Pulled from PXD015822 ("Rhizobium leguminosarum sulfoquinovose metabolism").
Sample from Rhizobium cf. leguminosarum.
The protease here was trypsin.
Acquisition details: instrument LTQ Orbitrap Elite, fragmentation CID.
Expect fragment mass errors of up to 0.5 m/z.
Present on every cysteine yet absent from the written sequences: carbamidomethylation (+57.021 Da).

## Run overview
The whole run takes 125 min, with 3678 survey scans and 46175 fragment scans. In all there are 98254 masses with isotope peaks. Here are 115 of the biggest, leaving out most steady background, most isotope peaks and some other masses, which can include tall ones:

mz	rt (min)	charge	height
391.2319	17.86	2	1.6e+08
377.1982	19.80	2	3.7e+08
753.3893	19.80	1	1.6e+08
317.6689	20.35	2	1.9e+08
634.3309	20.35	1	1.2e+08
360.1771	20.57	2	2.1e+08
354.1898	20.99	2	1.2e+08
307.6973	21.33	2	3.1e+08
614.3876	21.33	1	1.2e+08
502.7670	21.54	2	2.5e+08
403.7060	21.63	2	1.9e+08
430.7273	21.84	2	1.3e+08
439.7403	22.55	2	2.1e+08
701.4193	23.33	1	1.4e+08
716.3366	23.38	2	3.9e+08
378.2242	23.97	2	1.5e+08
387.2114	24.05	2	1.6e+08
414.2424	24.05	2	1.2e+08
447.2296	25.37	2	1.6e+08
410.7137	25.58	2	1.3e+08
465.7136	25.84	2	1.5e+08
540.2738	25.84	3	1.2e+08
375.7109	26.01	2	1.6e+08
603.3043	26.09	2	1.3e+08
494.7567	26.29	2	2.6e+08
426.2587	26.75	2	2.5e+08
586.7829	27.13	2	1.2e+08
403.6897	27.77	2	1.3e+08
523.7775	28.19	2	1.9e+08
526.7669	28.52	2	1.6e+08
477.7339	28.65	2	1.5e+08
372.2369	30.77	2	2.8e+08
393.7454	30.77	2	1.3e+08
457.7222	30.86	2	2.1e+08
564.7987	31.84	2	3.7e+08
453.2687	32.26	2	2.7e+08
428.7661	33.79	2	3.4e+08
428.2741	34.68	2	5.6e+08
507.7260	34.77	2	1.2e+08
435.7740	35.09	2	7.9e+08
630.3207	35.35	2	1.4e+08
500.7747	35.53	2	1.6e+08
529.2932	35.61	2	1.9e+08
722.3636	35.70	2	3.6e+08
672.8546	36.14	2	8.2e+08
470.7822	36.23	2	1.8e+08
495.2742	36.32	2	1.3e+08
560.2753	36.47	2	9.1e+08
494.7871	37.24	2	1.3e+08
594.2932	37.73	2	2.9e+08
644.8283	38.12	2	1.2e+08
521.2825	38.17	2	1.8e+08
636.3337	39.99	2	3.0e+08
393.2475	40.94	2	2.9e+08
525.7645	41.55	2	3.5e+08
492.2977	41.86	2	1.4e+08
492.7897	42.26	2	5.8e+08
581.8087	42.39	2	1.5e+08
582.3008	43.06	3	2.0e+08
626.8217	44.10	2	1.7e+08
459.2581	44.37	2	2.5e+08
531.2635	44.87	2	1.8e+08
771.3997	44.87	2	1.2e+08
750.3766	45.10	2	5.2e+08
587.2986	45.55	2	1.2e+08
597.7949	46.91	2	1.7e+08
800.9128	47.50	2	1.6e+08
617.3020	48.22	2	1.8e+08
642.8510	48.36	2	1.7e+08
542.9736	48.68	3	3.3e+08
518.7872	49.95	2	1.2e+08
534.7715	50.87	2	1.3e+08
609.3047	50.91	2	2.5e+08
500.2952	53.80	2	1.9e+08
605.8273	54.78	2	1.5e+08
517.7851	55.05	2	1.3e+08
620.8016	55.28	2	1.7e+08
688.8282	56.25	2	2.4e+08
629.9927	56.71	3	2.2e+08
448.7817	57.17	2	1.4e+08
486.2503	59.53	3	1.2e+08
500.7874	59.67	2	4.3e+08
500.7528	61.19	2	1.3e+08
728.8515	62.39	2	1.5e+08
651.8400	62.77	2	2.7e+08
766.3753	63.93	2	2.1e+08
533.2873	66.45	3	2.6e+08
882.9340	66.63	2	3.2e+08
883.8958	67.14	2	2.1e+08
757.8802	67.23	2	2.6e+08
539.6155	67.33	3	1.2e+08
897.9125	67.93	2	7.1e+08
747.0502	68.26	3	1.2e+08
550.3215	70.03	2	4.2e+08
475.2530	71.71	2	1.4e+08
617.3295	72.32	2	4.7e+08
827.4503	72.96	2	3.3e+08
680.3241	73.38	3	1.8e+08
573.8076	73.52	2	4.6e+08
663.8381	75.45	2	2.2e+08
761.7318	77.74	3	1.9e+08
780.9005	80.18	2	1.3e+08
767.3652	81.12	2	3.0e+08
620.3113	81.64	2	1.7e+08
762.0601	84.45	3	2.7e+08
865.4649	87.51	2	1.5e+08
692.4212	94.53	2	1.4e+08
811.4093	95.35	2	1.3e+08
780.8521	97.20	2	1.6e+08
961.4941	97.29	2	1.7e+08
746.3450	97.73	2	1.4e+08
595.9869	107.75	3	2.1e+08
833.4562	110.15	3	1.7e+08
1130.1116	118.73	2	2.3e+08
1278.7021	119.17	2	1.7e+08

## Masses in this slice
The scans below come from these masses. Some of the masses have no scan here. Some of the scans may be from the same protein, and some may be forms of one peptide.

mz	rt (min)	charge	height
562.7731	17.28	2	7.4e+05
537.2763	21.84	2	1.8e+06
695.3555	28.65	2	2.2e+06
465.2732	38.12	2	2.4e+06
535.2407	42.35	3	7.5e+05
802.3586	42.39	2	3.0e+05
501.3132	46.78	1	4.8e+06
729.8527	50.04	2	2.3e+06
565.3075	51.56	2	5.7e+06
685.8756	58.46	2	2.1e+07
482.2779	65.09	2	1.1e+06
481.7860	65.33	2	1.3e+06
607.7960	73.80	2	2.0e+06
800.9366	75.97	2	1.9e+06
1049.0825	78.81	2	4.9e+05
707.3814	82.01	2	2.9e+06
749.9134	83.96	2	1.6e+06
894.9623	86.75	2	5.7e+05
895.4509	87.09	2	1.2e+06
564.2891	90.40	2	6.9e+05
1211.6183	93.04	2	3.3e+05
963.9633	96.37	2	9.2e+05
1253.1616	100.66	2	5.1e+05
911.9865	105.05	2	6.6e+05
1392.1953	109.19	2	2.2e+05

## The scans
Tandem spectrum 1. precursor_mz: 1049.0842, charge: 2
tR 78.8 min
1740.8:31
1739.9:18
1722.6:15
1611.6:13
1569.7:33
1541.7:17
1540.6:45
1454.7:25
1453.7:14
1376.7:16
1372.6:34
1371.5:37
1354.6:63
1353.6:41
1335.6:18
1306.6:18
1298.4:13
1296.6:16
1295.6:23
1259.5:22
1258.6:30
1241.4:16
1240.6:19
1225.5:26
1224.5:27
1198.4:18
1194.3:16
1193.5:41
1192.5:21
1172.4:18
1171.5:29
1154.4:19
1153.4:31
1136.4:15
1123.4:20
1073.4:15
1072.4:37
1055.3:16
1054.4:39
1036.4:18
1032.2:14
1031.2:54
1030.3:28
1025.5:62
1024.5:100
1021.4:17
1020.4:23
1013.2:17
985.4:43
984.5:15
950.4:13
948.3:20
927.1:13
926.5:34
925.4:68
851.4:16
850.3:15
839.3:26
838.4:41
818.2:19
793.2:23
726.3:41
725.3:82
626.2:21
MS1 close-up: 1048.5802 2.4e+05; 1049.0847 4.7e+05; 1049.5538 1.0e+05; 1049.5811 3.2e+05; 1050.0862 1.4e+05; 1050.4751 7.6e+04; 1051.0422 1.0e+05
Ion assignments:
725.3 y7
838.4 y8 +L
925.4 y9 +S
1024.5 y10 +V
1224.5 y12 +TV
1295.6 y13 +A
1453.7 y15 +SA
927.1 y19^2+
1072.4 b12
1171.5 b13 +V
1258.6 b14 +S
1371.5 b15 +L
626.2 b7-NH3
1054.4 b12-H2O
1240.6 b14-H2O
1353.6 b15-H2O
1354.6 b15-NH3
726.3 y7 M+1
839.3 y8 M+1
926.5 y9 M+1
1025.5 y10 M+1
1055.3 b12-H2O M+1
1073.4 b12 M+1
1172.4 b13 M+1
1225.5 y12 M+1
1241.4 b14-H2O M+1
1259.5 b14 M+1
1296.6 y13 M+1
1372.6 b15 M+1
Ranking:
- TAAQTAVSAATVVSLPAAEPLK via the M+1 peak	fairly confident, 90%
Protein: Sulfate adenylyltransferase subunit 1 (cysN, A0A4Q1UCM8, Rhizobium leguminosarum)

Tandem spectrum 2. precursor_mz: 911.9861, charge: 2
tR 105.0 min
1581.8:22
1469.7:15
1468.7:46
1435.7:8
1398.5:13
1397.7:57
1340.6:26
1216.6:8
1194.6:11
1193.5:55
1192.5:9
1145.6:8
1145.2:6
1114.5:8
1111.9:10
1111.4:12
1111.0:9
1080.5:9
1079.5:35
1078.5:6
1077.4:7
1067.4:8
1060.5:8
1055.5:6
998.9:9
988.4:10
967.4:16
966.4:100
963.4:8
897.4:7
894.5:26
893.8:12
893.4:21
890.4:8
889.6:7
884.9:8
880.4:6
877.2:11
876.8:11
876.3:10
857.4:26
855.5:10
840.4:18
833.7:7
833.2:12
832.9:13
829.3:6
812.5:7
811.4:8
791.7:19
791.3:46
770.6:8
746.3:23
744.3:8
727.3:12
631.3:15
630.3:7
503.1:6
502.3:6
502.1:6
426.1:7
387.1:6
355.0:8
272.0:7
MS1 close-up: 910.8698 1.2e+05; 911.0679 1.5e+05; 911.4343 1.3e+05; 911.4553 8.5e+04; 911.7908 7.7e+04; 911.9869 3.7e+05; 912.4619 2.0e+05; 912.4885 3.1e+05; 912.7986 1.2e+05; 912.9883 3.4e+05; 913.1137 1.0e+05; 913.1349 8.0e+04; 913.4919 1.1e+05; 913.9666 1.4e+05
Ion assignments:
502.3 y4
631.3 y5 +E
746.3 y6 +D
966.4 y8 +GY
1079.5 y9 +L
1193.5 y10 +N
1340.6 y11 +F
1397.7 y12 +G
1468.7 y13 +A
1581.8 y14 +I
791.3 y14^2+
855.5 y15^2+ +Q
426.1 b4
630.3 b6 +GF
744.3 b7 +N
857.4 b8 +L
1077.4 b10 +GY
1192.5 b11 +D
727.3 b7-NH3
840.4 b8-NH3
897.4 b9-NH3
1060.5 b10-NH3
967.4 y8 M+1
1080.5 y9 M+1
1194.6 y10 M+1
1398.5 y12 M+1
1469.7 y13 M+1
Ranking:
- LQIAGFNLGYDETLLR	confident, 99%
Protein: FAD-dependent oxidoreductase (HLI17_10315, A0A7Y2R3I5, Rhizobium laguerreae)

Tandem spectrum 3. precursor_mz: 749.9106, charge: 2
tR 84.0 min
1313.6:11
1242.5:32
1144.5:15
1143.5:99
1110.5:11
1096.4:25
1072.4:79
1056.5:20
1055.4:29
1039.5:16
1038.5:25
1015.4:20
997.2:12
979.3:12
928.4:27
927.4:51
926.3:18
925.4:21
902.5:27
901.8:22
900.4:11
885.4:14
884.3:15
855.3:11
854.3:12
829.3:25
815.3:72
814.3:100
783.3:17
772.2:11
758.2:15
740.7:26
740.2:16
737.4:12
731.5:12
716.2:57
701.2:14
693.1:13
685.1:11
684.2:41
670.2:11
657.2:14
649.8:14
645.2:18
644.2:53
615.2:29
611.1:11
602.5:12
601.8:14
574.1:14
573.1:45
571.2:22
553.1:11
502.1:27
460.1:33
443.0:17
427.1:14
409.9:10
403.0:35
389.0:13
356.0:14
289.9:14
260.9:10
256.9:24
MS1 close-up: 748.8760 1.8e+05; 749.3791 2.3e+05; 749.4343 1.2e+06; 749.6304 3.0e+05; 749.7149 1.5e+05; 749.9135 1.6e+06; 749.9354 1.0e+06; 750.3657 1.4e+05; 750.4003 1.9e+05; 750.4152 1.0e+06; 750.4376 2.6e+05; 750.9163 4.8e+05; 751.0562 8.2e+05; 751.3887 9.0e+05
Ion assignments:
289.9 y2 +DR
403.0 y3 +L
502.1 y4 +V
615.2 y5 +L
716.2 y6 +T
829.3 y7 +I
900.4 y8 +A
1015.4 y9 +D
1072.4 y10 +G
1143.5 y11 +A
1242.5 y12 +V
1313.6 y13 +A
657.2 y13^2+
256.9 b3 +NAA
356.0 b4 +V
427.1 b5 +A
670.2 b8 +GDA
783.3 b9 +I
884.3 b10 +T
1096.4 b12 +LV
1055.4 y10-NH3
409.9 b5-NH3
979.3 b11-H2O
740.7 parent-H2O^2+
1056.5 y10-NH3 M+1
1144.5 y11 M+1
Ranking:
- NAAVAGDAITLVLDR	confident, 99%
Protein: Sulfate adenylyltransferase subunit 1 (cysN, A0A4Q1UCM8, Rhizobium leguminosarum)

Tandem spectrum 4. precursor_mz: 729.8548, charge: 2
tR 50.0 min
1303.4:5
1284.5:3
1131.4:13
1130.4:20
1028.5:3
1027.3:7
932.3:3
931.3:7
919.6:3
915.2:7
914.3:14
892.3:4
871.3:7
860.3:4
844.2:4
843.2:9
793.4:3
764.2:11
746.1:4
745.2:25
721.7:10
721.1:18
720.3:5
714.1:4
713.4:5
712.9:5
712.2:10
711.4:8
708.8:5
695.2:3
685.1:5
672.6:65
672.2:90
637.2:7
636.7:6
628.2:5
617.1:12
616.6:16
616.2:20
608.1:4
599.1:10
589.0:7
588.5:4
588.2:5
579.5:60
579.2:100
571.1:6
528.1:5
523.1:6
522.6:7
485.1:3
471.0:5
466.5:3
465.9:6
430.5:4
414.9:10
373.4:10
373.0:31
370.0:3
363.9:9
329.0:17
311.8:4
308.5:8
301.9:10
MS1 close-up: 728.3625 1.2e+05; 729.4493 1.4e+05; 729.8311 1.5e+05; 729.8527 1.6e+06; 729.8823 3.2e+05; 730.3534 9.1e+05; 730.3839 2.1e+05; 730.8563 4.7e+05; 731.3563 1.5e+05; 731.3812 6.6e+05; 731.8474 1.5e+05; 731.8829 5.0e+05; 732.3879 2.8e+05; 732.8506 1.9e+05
Ion assignments:
329.0 y3 +PGR
485.1 y4 +R
616.2 y5 +M
745.2 y6 +E
373.0 y6^2+
860.3 y7 +D
430.5 y7^2+
931.3 y8 +A
522.6 y9^2+ +L
579.2 y10^2+ +L
636.7 y11^2+ +D
672.2 y12^2+ +A
301.9 b3 +DAD
414.9 b4 +L
528.1 b5 +L
599.1 b6 +A
843.2 b8 +DE
1130.4 b10 +MR
1284.5 b12 +PG
914.3 y8-NH3
1027.3 y9-NH3
721.7 parent-NH3^2+
746.1 y6 M+1
844.2 b8 M+1
915.2 y8-NH3 M+1
932.3 y8 M+1
1131.4 b10 M+1
Ranking:
- DADLLADEMRPGR	confident, 99%
Protein: FAD-dependent oxidoreductase (HLI17_10315, A0A7Y2R3I5, Rhizobium laguerreae)

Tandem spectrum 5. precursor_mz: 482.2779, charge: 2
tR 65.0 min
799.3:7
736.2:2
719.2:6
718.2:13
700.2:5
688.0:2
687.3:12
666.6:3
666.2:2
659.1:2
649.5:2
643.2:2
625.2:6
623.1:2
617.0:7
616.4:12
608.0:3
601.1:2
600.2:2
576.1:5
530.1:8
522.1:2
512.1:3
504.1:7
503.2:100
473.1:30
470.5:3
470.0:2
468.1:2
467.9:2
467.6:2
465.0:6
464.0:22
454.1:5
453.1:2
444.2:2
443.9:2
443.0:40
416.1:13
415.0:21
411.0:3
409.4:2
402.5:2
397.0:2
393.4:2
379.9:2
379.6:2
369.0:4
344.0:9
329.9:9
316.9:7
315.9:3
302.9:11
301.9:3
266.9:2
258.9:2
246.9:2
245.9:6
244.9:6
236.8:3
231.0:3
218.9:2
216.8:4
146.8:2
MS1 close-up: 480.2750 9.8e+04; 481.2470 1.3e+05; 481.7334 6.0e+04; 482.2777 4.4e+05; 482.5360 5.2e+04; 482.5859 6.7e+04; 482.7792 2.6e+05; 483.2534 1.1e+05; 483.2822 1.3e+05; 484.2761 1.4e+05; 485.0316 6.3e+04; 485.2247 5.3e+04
Ion assignments:
302.9 y3 +GVK
416.1 y4 +L
503.2 y5 +S
616.4 y6 +L
687.3 y7 +A
344.0 y7^2+
718.2 b7
258.9 b2-H2O
329.9 b3-H2O
443.0 b4-H2O
530.1 b5-H2O
643.2 b6-H2O
700.2 b7-H2O
799.3 b8-H2O
473.1 parent-H2O^2+
443.9 b4-H2O M+1
504.1 y5 M+1
719.2 b7 M+1
Ranking:
- EFALSLGVK	confident, 99%
Protein: Sulfate adenylyltransferase subunit 1 (cysN, A0A4Q1UCM8, Rhizobium leguminosarum)

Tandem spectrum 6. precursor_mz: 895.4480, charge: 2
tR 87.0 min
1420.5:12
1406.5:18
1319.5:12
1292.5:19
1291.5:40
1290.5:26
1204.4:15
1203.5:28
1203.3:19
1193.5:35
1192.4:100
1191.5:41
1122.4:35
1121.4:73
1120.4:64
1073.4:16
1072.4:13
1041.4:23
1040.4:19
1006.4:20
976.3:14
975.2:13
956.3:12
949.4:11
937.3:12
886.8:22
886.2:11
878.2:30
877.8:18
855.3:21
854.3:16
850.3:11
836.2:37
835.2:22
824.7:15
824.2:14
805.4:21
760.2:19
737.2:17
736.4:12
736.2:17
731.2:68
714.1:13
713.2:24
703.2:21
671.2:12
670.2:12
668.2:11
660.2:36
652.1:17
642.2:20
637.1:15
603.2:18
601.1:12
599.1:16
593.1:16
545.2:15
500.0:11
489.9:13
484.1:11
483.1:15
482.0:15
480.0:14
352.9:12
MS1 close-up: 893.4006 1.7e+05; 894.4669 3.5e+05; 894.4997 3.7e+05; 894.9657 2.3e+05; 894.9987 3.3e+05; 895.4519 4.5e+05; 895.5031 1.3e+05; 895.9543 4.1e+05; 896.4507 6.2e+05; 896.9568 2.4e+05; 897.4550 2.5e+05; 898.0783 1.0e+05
Ion assignments: no ion series assigned
Ranking: unassigned

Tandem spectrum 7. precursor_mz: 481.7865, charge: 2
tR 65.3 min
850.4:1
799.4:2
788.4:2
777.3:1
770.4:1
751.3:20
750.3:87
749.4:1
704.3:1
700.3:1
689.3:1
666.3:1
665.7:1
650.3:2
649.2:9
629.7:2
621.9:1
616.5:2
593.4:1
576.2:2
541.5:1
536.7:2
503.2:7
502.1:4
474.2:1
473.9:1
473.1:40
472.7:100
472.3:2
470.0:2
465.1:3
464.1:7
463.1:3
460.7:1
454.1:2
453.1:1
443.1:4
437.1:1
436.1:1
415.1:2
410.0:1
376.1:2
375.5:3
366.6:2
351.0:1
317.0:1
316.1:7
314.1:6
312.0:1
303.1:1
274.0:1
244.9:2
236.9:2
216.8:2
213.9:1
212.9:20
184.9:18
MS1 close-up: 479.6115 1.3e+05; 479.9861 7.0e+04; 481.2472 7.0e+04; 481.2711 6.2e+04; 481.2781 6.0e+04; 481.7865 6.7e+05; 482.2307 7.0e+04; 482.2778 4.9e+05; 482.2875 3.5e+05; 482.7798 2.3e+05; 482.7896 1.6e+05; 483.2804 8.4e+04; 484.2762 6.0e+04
Ion assignments:
502.1 y4
649.2 y5 +F
750.3 y6 +T
375.5 y6^2+
212.9 b2 +IV
314.1 b3 +T
316.1 y5-H2O^2+
366.6 y6-H2O^2+
443.1 b4-H2O
184.9 a2
472.7 parent-H2O^2+
650.3 y5 M+1
751.3 y6 M+1
Ranking:
- IVTFDLVR	confident, 99%
Protein: Sulfate adenylyltransferase subunit 1 (cysN, A0A4Q1UCM8, Rhizobium leguminosarum)

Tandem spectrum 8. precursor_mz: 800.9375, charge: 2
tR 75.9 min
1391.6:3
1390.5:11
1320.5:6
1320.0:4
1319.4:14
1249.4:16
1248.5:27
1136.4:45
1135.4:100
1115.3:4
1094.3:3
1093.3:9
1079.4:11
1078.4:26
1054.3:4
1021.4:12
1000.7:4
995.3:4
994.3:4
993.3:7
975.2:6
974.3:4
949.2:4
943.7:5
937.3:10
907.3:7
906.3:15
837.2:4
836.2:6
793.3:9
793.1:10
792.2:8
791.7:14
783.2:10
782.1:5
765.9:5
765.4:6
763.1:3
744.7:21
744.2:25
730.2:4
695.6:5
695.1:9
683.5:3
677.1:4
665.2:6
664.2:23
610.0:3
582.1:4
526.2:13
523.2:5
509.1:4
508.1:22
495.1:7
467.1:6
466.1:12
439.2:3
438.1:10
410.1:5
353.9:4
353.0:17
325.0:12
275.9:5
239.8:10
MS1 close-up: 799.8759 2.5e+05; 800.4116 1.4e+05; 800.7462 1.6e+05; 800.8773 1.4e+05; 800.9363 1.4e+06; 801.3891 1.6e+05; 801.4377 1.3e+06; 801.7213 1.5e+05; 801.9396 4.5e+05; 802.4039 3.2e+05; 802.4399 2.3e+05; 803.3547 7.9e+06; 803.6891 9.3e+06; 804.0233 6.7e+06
Ion assignments:
508.1 y4
664.2 y6 +GV
793.1 y7 +E
906.3 y8 +L
1021.4 y9 +D
1078.4 y10 +G
1135.4 y11 +G
1248.5 y12 +I
1319.4 y13 +A
1390.5 y14 +A
695.6 y14^2+
744.2 y15^2+ +P
353.0 b4
466.1 b5 +I
523.2 b6 +G
695.1 b8 +GD
937.3 b10 +LE
994.3 b11 +G
1093.3 b12 +V
677.1 b8-H2O
325.0 a4
438.1 a5
495.1 a6
791.7 parent-H2O^2+
353.9 b4 M+1
509.1 y4 M+1
665.2 y6 M+1
907.3 y8 M+1
1079.4 y10 M+1
1094.3 b12 M+1
1136.4 y11 M+1
1249.4 y12 M+1
1391.6 y14 M+1
Ranking:
- LPAAIGGDLEGVYVAR	confident, 99%
Protein: FAD-dependent oxidoreductase (HLI17_10315, A0A7Y2R3I5, Rhizobium laguerreae)

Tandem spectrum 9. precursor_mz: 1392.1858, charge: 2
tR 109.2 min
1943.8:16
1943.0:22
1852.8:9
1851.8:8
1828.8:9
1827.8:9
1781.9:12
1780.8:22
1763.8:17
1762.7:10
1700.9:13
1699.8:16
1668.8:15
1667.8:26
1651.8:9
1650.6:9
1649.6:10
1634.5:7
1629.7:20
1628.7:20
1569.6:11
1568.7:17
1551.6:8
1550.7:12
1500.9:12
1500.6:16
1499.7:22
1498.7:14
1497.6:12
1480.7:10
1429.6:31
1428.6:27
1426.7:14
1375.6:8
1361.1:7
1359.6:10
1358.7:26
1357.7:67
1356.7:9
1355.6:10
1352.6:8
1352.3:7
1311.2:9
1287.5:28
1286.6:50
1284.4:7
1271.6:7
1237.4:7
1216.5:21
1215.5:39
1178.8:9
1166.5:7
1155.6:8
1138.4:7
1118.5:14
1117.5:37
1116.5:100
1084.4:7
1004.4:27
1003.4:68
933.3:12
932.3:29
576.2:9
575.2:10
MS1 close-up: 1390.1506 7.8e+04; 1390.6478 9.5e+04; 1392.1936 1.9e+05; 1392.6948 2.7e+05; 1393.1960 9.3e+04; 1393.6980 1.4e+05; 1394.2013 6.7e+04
Ion assignments:
575.2 y5
932.3 y9
1003.4 y10 +A
1116.5 y11 +I
1215.5 y12 +V
1286.6 y13 +A
1357.7 y14 +A
1428.6 y15 +A
1499.7 y16 +A
1628.7 y17 +E
1699.8 y18 +A
1827.8 y19 +Q
1943.0 y20 +D
1271.6 y26^2+
1084.4 b10
1155.6 b11 +A
1284.4 b12 +E
1355.6 b13 +A
1426.7 b14 +A
1497.6 b15 +A
1568.7 b16 +A
1667.8 b17 +V
1780.8 b18 +I
1851.8 b19 +A
1138.4 b11-NH3
1550.7 b16-H2O
1649.6 b17-H2O
1762.7 b18-H2O
1763.8 b18-NH3
933.3 y9 M+1
1004.4 y10 M+1
1117.5 y11 M+1
1216.5 y12 M+1
1287.5 y13 M+1
1356.7 b13 M+1
1358.7 y14 M+1
1500.6 y16 M+1
1569.6 b16 M+1
1629.7 y17 M+1
1650.6 b17-H2O M+1
1668.8 b17 M+1
1700.9 y18 M+1
1781.9 b18 M+1
1828.8 y19 M+1
1852.8 b19 M+1
1943.8 y20 M+1
Ranking:
- LESVQNAVDQAEAAAAVIAGGNEPYAPK	fairly confident, 90%
Protein: FAD-dependent oxidoreductase (HLI17_10315, A0A7Y2R3I5, Rhizobium laguerreae)

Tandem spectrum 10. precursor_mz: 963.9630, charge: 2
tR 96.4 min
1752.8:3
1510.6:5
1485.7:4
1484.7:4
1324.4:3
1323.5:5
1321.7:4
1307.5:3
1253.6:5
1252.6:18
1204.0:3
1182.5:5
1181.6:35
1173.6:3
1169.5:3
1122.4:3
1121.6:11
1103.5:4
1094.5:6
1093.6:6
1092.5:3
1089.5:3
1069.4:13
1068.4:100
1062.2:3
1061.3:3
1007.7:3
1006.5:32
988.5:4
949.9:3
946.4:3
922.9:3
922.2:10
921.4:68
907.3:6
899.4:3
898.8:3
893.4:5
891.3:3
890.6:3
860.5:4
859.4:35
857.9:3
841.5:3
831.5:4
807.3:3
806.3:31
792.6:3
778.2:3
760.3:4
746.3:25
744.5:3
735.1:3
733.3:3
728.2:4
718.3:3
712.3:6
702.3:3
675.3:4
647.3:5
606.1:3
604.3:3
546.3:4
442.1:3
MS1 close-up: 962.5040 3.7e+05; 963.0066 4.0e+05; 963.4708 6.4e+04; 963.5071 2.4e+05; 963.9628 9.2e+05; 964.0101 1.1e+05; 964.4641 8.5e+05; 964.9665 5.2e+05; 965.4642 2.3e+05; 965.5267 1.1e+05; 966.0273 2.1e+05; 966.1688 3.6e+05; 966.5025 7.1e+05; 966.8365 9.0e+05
Ion assignments:
546.3 y4
806.3 y6 +PY
921.4 y7 +D
1068.4 y8 +F
1181.6 y9 +I
1252.6 y10 +A
857.9 y14^2+
604.3 b5
675.3 b6 +A
746.3 b7 +A
859.4 b8 +I
1006.5 b9 +F
1121.6 b10 +D
1510.6 b13 +PYE
1752.8 b15 +QN
841.5 b8-H2O
988.5 b9-H2O
1103.5 b10-H2O
647.3 a6
831.5 a8
1093.6 a10
807.3 y6 M+1
860.5 b8 M+1
922.2 y7 M+1
1007.7 b9 M+1
1069.4 y8 M+1
1122.4 b10 M+1
1182.5 y9 M+1
1253.6 y10 M+1
Ranking:
- LVFDEAAIFDPYEQNR	confident, 99%
Protein: Sulfate adenylyltransferase subunit 1 (cysN, A0A4Q1UCM8, Rhizobium leguminosarum)

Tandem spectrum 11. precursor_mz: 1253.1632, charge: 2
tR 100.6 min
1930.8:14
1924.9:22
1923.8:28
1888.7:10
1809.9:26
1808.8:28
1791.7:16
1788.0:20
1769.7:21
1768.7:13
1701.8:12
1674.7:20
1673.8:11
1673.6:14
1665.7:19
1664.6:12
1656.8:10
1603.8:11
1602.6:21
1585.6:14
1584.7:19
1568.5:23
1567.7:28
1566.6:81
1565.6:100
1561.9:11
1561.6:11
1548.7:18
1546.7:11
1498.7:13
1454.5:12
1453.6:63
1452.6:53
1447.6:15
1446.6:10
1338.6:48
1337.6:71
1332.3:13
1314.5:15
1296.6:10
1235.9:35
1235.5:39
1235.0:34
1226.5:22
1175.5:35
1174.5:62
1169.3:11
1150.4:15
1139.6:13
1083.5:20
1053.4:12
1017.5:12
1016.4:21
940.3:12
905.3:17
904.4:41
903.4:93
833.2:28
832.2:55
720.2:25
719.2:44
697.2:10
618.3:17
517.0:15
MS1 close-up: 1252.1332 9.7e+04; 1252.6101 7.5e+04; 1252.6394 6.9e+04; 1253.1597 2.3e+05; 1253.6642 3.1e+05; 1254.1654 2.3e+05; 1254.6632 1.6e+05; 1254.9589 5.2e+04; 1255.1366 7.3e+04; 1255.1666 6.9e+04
Ion assignments:
517.0 y5
618.3 y6 +T
719.2 y7 +T
832.2 y8 +L
903.4 y9 +A
1016.4 y10 +L
1174.5 y12 +GT
1337.6 y13 +Y
1452.6 y14 +D
1565.6 y15 +L
1664.6 y16 +V
1808.8 y18 +GS
1923.8 y19 +D
1083.5 y21^2+ +LQ
1139.6 y22^2+ +L
697.2 b6
940.3 b9 +GSV
1053.4 b10 +L
1602.6 b15
1673.6 b16 +A
1548.7 y15-NH3
1791.7 y18-NH3
1150.4 b11-H2O
1314.5 b12-NH3
1584.7 b15-H2O
1656.8 b16-NH3
1768.7 b17-H2O
720.2 y7 M+1
833.2 y8 M+1
904.4 y9 M+1
1017.5 y10 M+1
1175.5 y12 M+1
1338.6 y13 M+1
1566.6 y15 M+1
1585.6 b15-H2O M+1
1603.8 b15 M+1
1809.9 y18 M+1
1924.9 y19 M+1
Ranking:
- QVLLQDGSVLDYGTLALTTGSTPR	confident, 99%
Protein: a variant or close relative of FAD-dependent oxidoreductase (HLI17_10315, A0A7Y2R3I5, Rhizobium laguerreae)

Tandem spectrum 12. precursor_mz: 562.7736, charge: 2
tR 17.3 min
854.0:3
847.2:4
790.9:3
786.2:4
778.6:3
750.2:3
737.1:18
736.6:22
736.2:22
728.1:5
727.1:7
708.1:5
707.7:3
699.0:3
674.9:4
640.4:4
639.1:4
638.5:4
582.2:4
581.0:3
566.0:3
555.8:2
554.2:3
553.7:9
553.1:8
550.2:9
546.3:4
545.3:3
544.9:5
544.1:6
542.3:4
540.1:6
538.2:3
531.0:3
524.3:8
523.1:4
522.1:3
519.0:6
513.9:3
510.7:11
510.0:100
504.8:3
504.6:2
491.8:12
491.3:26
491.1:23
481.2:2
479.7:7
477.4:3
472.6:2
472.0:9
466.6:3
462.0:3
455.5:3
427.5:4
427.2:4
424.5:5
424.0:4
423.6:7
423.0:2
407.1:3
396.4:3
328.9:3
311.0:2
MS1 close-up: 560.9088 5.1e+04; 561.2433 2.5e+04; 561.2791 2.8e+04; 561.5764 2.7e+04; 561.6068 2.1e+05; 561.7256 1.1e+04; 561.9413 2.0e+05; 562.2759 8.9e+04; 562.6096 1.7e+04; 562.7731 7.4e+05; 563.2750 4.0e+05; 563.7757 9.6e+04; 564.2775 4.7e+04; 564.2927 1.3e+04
Ion assignments: no ion series assigned
Ranking: no peptide assigned

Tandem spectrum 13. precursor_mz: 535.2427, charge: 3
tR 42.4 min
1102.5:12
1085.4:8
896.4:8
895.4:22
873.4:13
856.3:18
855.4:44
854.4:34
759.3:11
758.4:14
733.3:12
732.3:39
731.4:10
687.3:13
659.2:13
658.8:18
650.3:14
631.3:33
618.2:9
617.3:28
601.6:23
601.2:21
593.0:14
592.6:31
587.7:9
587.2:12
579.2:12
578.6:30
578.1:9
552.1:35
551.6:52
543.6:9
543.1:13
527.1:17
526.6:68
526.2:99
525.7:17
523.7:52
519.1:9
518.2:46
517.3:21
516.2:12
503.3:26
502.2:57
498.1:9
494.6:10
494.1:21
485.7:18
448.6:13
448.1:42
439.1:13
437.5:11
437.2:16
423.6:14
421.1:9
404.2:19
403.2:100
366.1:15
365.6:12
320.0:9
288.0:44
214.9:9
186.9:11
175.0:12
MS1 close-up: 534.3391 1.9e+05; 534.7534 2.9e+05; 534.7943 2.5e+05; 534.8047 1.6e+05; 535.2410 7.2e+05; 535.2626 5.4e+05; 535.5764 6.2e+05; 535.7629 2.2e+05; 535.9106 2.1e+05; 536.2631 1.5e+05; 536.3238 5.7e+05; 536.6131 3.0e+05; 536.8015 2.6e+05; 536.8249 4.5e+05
Ion assignments:
175.0 y1 +R
288.0 y2 +L
403.2 y3 +D
502.2 y4 +V
617.3 y5 +D
731.4 y6 +N
366.1 y6^2+
423.6 y7^2+ +D
687.3 b5
873.4 b7 +AD
437.2 b7^2+
494.1 b8^2+ +N
1102.5 b9 +D
551.6 b9^2+
601.6 b10^2+ +V
658.8 b11^2+ +D
320.0 b3-H2O
1085.4 b9-NH3
404.2 y3 M+1
503.3 y4 M+1
618.2 y5 M+1
Ranking:
- AEHWYADNDVDLR	confident, 99%
Protein: FAD-dependent oxidoreductase (HLI17_10315, A0A7Y2R3I5, Rhizobium laguerreae)

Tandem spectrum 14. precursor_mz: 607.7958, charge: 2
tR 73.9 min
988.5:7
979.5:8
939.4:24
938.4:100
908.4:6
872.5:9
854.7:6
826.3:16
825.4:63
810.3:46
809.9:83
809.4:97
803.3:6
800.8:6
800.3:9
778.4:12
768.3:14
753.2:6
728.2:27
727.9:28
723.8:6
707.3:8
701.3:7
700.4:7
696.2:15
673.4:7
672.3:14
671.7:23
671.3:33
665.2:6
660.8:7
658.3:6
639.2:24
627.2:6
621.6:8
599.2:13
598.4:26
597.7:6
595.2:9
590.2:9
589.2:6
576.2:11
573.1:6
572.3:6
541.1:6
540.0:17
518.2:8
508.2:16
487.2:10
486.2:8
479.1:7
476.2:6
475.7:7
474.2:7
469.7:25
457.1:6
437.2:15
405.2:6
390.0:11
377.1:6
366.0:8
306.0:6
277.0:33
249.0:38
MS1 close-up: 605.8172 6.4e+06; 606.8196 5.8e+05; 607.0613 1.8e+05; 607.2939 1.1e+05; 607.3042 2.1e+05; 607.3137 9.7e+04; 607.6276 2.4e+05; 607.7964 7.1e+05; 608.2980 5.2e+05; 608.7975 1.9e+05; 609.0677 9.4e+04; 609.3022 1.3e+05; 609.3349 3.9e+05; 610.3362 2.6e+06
Ion assignments:
437.2 y3 +FDR
508.2 y4 +A
639.2 y5 +M
768.3 y6 +E
825.4 y7 +G
938.4 y8 +L
469.7 y8^2+
277.0 b2 +YL
390.0 b3 +L
576.2 b5 +GE
707.3 b6 +M
778.4 b7 +A
249.0 a2
826.3 y7 M+1
939.4 y8 M+1
Ranking:
- YLLGEMAFDR	confident, 99%
Protein: FAD-dependent oxidoreductase (HLI17_10315, A0A7Y2R3I5, Rhizobium laguerreae)

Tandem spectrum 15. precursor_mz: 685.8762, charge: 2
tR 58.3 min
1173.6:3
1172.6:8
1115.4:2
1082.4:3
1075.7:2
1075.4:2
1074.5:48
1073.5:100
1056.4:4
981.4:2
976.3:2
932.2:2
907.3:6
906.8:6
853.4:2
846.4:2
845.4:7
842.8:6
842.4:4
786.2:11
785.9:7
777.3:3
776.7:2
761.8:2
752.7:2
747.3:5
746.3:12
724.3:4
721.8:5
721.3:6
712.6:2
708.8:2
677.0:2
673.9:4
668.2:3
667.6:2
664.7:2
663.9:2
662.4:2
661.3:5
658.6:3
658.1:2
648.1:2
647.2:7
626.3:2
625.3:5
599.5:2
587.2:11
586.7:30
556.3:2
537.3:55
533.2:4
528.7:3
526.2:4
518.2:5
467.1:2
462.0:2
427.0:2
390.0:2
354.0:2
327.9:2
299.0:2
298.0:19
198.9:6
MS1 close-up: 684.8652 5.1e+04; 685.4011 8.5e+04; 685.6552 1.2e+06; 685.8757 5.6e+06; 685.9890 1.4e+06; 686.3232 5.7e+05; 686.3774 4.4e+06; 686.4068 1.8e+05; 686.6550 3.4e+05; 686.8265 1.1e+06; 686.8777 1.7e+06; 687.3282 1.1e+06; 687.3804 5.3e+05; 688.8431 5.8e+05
Ion assignments: no ion series assigned
Ranking: no peptide assigned

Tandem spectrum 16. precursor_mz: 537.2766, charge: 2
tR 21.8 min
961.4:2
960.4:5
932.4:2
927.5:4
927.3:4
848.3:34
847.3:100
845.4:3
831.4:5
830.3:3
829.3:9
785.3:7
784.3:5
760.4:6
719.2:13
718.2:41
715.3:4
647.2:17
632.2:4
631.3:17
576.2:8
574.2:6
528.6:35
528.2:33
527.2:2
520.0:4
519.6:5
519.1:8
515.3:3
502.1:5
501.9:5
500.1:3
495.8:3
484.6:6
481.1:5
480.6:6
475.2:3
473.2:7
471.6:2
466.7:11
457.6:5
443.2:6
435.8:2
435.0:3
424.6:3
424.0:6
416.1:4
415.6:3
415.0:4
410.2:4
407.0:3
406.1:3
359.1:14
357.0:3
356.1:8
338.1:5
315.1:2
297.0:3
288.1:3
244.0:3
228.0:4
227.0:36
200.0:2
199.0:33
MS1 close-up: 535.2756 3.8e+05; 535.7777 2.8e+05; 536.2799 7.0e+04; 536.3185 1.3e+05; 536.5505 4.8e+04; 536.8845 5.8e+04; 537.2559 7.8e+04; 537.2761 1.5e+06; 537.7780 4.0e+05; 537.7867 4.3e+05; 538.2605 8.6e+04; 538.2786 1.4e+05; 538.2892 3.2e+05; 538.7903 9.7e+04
Ion assignments:
359.1 y3 +PDK
473.2 y4 +N
574.2 y5 +T
631.3 y6 +G
718.2 y7 +S
847.3 y8 +E
960.4 y9 +L
227.0 b2 +LL
356.1 b3 +E
443.2 b4 +S
500.1 b5 +G
715.3 b7 +TN
927.3 b9 +PD
829.3 y8-H2O
338.1 b3-H2O
199.0 a2
784.3 a8
528.6 parent-H2O^2+
357.0 b3 M+1
632.2 y6 M+1
719.2 y7 M+1
848.3 y8 M+1
961.4 y9 M+1
Ranking:
- LLESGTNPDK	confident, 99%
Protein: FAD-dependent oxidoreductase (HLI17_10315, A0A7Y2R3I5, Rhizobium laguerreae)

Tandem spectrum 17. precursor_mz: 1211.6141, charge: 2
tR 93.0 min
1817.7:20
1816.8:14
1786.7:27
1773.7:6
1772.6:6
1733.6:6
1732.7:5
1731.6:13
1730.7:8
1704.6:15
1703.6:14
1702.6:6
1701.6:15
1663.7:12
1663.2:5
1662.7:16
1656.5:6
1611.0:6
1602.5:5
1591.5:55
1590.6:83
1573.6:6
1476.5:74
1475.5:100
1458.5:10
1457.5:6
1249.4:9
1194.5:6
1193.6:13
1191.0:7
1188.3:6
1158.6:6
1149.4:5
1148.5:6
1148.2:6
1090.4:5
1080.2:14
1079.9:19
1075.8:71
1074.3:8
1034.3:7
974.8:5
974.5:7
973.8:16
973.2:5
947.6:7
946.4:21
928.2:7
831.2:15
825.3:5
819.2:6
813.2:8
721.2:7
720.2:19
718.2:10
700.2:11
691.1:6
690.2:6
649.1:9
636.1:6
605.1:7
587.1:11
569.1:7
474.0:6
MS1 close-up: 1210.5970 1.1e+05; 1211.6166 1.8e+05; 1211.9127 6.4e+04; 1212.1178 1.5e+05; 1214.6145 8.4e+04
Ion assignments:
649.1 y7
720.2 y8 +A
819.2 y9 +V
1034.3 y11 +NT
1148.5 y12 +N
1249.4 y13 +T
1475.5 y15 +PE
1590.6 y16 +D
1703.6 y17 +I
1816.8 y18 +L
605.1 b6
718.2 b7 +L
831.2 b8 +I
946.4 b9 +D
1701.6 b16
1772.6 b17 +A
1457.5 y15-H2O
1458.5 y15-NH3
1573.6 y16-NH3
474.0 b5-H2O
587.1 b6-H2O
700.2 b7-H2O
813.2 b8-H2O
928.2 b9-H2O
721.2 y8 M+1
1149.4 y12 M+1
1476.5 y15 M+1
1591.5 y16 M+1
1702.6 b16 M+1
1704.6 y17 M+1
1773.7 b17 M+1
Ranking:
- LSGSFILIDPETNNTVAGGMVTGK via the M+1 peak	leaning, 80%
- LSGSFILIDPETN(deam)NTVAGGMVTGK	doubtful, 10%
Protein: Sulfate adenylyltransferase subunit 1 (cysN, A0A4Q1UCM8, Rhizobium leguminosarum)

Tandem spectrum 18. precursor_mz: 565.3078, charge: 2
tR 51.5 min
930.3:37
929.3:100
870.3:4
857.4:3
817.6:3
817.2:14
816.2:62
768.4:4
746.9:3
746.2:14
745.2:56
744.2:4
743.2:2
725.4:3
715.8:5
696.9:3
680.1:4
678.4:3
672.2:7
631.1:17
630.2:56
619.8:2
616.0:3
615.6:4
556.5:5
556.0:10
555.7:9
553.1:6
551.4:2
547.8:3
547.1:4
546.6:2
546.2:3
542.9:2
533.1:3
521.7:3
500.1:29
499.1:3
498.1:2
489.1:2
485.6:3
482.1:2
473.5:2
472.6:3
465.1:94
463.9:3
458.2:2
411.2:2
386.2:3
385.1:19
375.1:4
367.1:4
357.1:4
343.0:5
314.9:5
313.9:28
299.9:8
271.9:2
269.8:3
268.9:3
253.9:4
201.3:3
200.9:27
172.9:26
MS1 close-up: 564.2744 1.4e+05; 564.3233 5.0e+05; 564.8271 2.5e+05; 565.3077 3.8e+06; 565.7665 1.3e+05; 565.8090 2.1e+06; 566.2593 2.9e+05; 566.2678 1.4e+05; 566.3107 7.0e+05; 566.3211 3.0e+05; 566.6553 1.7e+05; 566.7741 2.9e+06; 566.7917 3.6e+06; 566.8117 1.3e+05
Ion assignments:
375.1 y3 +DLK
533.1 y5 +SA
630.2 y6 +P
745.2 y7 +D
816.2 y8 +A
929.3 y9 +L
465.1 y9^2+
200.9 b2 +SI
313.9 b3 +L
385.1 b4 +A
500.1 b5 +D
870.3 b9
367.1 b4-H2O
482.1 b5-H2O
172.9 a2
556.0 parent-H2O^2+
386.2 b4 M+1
631.1 y6 M+1
746.2 y7 M+1
817.2 y8 M+1
930.3 y9 M+1
Ranking:
- SILADPSADLK	confident, 99%
Protein: FAD-dependent oxidoreductase (HLI17_10315, A0A7Y2R3I5, Rhizobium laguerreae)

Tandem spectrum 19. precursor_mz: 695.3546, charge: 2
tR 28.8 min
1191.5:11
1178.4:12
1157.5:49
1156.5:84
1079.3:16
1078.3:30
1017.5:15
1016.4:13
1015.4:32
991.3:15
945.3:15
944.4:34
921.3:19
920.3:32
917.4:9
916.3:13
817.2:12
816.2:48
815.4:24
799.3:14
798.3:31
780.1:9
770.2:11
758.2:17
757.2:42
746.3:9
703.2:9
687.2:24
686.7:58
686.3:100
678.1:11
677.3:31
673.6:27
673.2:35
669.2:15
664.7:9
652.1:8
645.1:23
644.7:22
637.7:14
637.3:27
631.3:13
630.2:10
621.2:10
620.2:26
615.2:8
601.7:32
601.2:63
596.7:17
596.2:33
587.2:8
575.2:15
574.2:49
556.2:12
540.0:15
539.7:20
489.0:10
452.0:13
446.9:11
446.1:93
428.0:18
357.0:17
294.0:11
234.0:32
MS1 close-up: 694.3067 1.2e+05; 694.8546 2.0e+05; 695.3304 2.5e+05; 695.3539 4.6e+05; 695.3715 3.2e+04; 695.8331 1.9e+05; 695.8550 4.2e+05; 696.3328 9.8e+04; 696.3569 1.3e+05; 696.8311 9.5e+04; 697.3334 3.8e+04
Ion assignments:
234.0 y2 +SK
574.2 y5 +KPD
687.2 y6 +I
815.4 y7 +Q
944.4 y8 +E
1015.4 y9 +A
601.2 y10^2+ +W
575.2 b5
703.2 b6 +Q
816.2 b7 +I
1156.5 b10 +KPD
556.2 y5-H2O
357.0 b3-H2O
428.0 b4-H2O
916.3 a8
446.1 y4 or b4
798.3 b7-H2O or y7-NH3
686.3 parent-H2O^2+
817.2 b7 M+1
945.3 y8 M+1
1016.4 y9 M+1
1157.5 b10 M+1
Ranking:
- STWAEQIKPDSK	confident, 99%
Protein: FAD-dependent oxidoreductase (HLI17_10315, A0A7Y2R3I5, Rhizobium laguerreae)

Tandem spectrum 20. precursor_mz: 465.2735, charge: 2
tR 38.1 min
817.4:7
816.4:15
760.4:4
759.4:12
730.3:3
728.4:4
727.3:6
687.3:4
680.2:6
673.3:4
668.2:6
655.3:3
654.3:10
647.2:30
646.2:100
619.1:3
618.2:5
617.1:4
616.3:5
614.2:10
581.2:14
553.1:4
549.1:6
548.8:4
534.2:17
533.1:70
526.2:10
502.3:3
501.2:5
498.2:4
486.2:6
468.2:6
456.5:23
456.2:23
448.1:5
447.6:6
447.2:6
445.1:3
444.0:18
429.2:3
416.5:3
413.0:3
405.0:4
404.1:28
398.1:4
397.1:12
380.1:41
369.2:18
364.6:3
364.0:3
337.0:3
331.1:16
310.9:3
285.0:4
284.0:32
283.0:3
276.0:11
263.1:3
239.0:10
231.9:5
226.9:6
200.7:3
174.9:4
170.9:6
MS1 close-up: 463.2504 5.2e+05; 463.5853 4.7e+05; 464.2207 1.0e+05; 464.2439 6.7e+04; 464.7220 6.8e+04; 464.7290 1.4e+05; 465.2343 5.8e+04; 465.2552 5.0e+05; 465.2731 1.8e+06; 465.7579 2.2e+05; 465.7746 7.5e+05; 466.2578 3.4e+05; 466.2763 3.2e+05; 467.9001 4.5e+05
Ion assignments:
174.9 y1 +R
276.0 y2 +T
404.1 y3 +Q
533.1 y4 +E
646.2 y5 +L
759.4 y6 +I
380.1 y6^2+
816.4 y7 +G
170.9 b2 +LG
284.0 b3 +I
397.1 b4 +L
526.2 b5 +E
654.3 b6 +Q
369.2 a4
498.2 a5
727.3 a7
456.2 parent-H2O^2+
398.1 b4 M+1
405.0 y3 M+1
534.2 y4 M+1
647.2 y5 M+1
655.3 b6 M+1
760.4 y6 M+1
817.4 y7 M+1
Ranking:
- LGILEQTR	confident, 99%
Protein: Sulfate adenylyltransferase subunit 1 (cysN, A0A4Q1UCM8, Rhizobium leguminosarum)

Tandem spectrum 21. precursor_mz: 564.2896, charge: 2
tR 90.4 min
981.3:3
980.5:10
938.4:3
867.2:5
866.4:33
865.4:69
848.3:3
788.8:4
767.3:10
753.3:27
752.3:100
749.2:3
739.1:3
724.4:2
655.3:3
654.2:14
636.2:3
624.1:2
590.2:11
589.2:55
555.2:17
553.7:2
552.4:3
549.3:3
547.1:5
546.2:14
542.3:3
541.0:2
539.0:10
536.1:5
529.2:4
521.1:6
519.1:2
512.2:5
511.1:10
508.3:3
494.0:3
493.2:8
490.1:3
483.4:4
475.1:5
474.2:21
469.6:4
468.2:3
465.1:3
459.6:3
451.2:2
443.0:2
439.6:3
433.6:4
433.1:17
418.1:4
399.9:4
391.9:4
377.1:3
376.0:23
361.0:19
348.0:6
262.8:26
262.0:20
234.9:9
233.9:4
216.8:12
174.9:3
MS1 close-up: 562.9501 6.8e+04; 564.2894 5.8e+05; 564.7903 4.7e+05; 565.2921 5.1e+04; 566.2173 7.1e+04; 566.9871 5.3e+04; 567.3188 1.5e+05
Ion assignments:
174.9 y1 +R
262.0 y2 +S
361.0 y3 +V
474.2 y4 +L
589.2 y5 +D
752.3 y6 +Y
865.4 y7 +I
433.1 y7^2+
980.5 y8 +D
262.8 b2 +FD
376.0 b3 +I
539.0 b4 +Y
654.2 b5 +D
767.3 b6 +L
521.1 b4-H2O
636.2 b5-H2O
749.2 b6-H2O
234.9 a2
348.0 a3
511.1 a4
555.2 parent-H2O^2+
377.1 b3 M+1
475.1 y4 M+1
590.2 y5 M+1
655.3 b5 M+1
753.3 y6 M+1
Ranking:
- FDIYDLVSR	confident, 99%
Protein: Glutathione S-transferase (A4U53_29935, A0A179BF55, Rhizobium leguminosarum)

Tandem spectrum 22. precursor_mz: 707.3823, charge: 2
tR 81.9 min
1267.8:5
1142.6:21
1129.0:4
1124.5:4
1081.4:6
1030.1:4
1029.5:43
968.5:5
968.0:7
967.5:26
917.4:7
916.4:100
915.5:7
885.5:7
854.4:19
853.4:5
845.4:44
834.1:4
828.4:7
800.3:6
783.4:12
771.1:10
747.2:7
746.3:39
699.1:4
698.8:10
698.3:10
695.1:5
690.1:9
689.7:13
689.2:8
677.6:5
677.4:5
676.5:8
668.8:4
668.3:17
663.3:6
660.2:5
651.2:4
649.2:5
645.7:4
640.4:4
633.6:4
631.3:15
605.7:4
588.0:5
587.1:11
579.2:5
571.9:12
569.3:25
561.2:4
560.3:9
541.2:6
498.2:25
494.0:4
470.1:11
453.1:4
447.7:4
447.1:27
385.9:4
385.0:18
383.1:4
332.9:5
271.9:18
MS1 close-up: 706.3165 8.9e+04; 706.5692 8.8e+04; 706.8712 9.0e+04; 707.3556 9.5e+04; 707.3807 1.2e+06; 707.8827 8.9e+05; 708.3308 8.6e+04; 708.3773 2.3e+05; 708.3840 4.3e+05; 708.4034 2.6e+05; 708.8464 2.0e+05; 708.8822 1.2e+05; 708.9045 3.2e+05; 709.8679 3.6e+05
Ion assignments:
447.1 y4
560.3 y5 +I
631.3 y6 +A
746.3 y7 +D
845.4 y8 +V
916.4 y9 +A
1029.5 y10 +I
1142.6 y11 +L
571.9 y11^2+
271.9 b3 +DGV
385.0 b4 +L
498.2 b5 +I
569.3 b6 +A
668.3 b7 +V
783.4 b8 +D
854.4 b9 +A
967.5 b10 +I
1081.4 b11 +N
828.4 y8-NH3
1124.5 y11-H2O
541.2 a6
640.4 a7
698.3 parent-H2O^2+
385.9 b4 M+1
561.2 y5 M+1
747.2 y7 M+1
917.4 y9 M+1
Ranking:
- DGVLIAVDAINDAK	confident, 99%
Protein: FAD-dependent oxidoreductase (HLI17_10315, A0A7Y2R3I5, Rhizobium laguerreae)

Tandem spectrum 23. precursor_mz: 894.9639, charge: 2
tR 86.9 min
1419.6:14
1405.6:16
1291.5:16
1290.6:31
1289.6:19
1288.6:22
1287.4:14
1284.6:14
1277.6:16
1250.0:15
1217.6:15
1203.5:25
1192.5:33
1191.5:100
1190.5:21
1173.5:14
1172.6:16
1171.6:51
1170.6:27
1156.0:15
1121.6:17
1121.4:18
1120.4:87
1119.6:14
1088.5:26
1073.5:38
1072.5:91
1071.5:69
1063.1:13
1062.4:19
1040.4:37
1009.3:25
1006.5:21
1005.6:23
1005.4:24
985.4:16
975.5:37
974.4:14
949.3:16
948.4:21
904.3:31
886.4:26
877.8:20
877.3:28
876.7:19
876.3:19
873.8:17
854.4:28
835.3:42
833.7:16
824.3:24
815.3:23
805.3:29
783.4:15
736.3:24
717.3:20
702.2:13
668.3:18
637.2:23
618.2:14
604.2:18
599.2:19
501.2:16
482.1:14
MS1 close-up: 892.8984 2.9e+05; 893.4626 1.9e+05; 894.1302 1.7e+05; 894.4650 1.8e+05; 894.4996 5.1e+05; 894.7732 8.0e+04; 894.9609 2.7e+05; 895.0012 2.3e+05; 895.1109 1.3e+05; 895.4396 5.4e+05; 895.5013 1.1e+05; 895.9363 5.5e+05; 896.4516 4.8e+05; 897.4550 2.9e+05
Ion assignments:
637.2 y5
736.3 y6 +V
835.3 y7 +V
948.4 y8 +I
1005.4 y9 +G
1119.6 y10 +N
1190.5 y11 +A
599.2 b6
482.1 b5-H2O
824.3 b9-NH3
949.3 y8 M+1
Ranking:
- EAGLEVANGIVVDEFAR	fairly confident, 90%
Protein: FAD-dependent oxidoreductase (HLI17_10315, A0A7Y2R3I5, Rhizobium laguerreae)

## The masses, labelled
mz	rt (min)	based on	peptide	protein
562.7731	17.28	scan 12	unassigned	-
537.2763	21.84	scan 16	LLESGTNPDK	FAD-dependent oxidoreductase (A0A7Y2R3I5)
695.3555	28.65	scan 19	STWAEQIKPDSK	FAD-dependent oxidoreductase (A0A7Y2R3I5)
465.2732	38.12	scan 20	LGILEQTR	cysN
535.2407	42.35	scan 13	AEHWYADNDVDLR	FAD-dependent oxidoreductase (A0A7Y2R3I5)
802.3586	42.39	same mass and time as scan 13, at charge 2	AEHWYADNDVDLR	FAD-dependent oxidoreductase (A0A7Y2R3I5)
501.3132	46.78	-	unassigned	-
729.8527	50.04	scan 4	DADLLADEMRPGR	FAD-dependent oxidoreductase (A0A7Y2R3I5)
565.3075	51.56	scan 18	SILADPSADLK	FAD-dependent oxidoreductase (A0A7Y2R3I5)
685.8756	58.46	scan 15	unassigned	-
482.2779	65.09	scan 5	EFALSLGVK	cysN
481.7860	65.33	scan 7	IVTFDLVR	cysN
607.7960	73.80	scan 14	YLLGEMAFDR	FAD-dependent oxidoreductase (A0A7Y2R3I5)
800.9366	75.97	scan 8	LPAAIGGDLEGVYVAR	FAD-dependent oxidoreductase (A0A7Y2R3I5)
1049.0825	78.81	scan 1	TAAQTAVSAATVVSLPAAEPLK via the M+1 peak	cysN
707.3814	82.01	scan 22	DGVLIAVDAINDAK	FAD-dependent oxidoreductase (A0A7Y2R3I5)
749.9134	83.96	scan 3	NAAVAGDAITLVLDR	cysN
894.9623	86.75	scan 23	EAGLEVANGIVVDEFAR	FAD-dependent oxidoreductase (A0A7Y2R3I5)
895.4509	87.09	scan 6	unassigned	-
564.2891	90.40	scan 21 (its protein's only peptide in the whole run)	FDIYDLVSR	Glutathione S-transferase (A0A179BF55) (rests on one peptide)
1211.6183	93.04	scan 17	LSGSFILIDPETNNTVAGGMVTGK via the M+1 peak (uncertain)	cysN
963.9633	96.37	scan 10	LVFDEAAIFDPYEQNR	cysN
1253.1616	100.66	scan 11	QVLLQDGSVLDYGTLALTTGSTPR	a variant or close relative of FAD-dependent oxidoreductase (A0A7Y2R3I5)
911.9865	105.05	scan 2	LQIAGFNLGYDETLLR	FAD-dependent oxidoreductase (A0A7Y2R3I5)
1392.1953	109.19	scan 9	LESVQNAVDQAEAAAAVIAGGNEPYAPK	FAD-dependent oxidoreductase (A0A7Y2R3I5)

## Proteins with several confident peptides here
- Scans 1, 3, 5, 7, 10, 17 and 20: 7 peptides of Sulfate adenylyltransferase subunit 1 (cysN, A0A4Q1UCM8, Rhizobium leguminosarum). These scans cover residues 2-23, 145-152, 192-200, 294-316 and 399-438 of its 498 residues.
- Scans 2, 4, 8, 9, 11, 13, 14, 16, 18, 19, 22 and 23: 12 peptides of FAD-dependent oxidoreductase (HLI17_10315, A0A7Y2R3I5, Rhizobium laguerreae) or of its close relatives.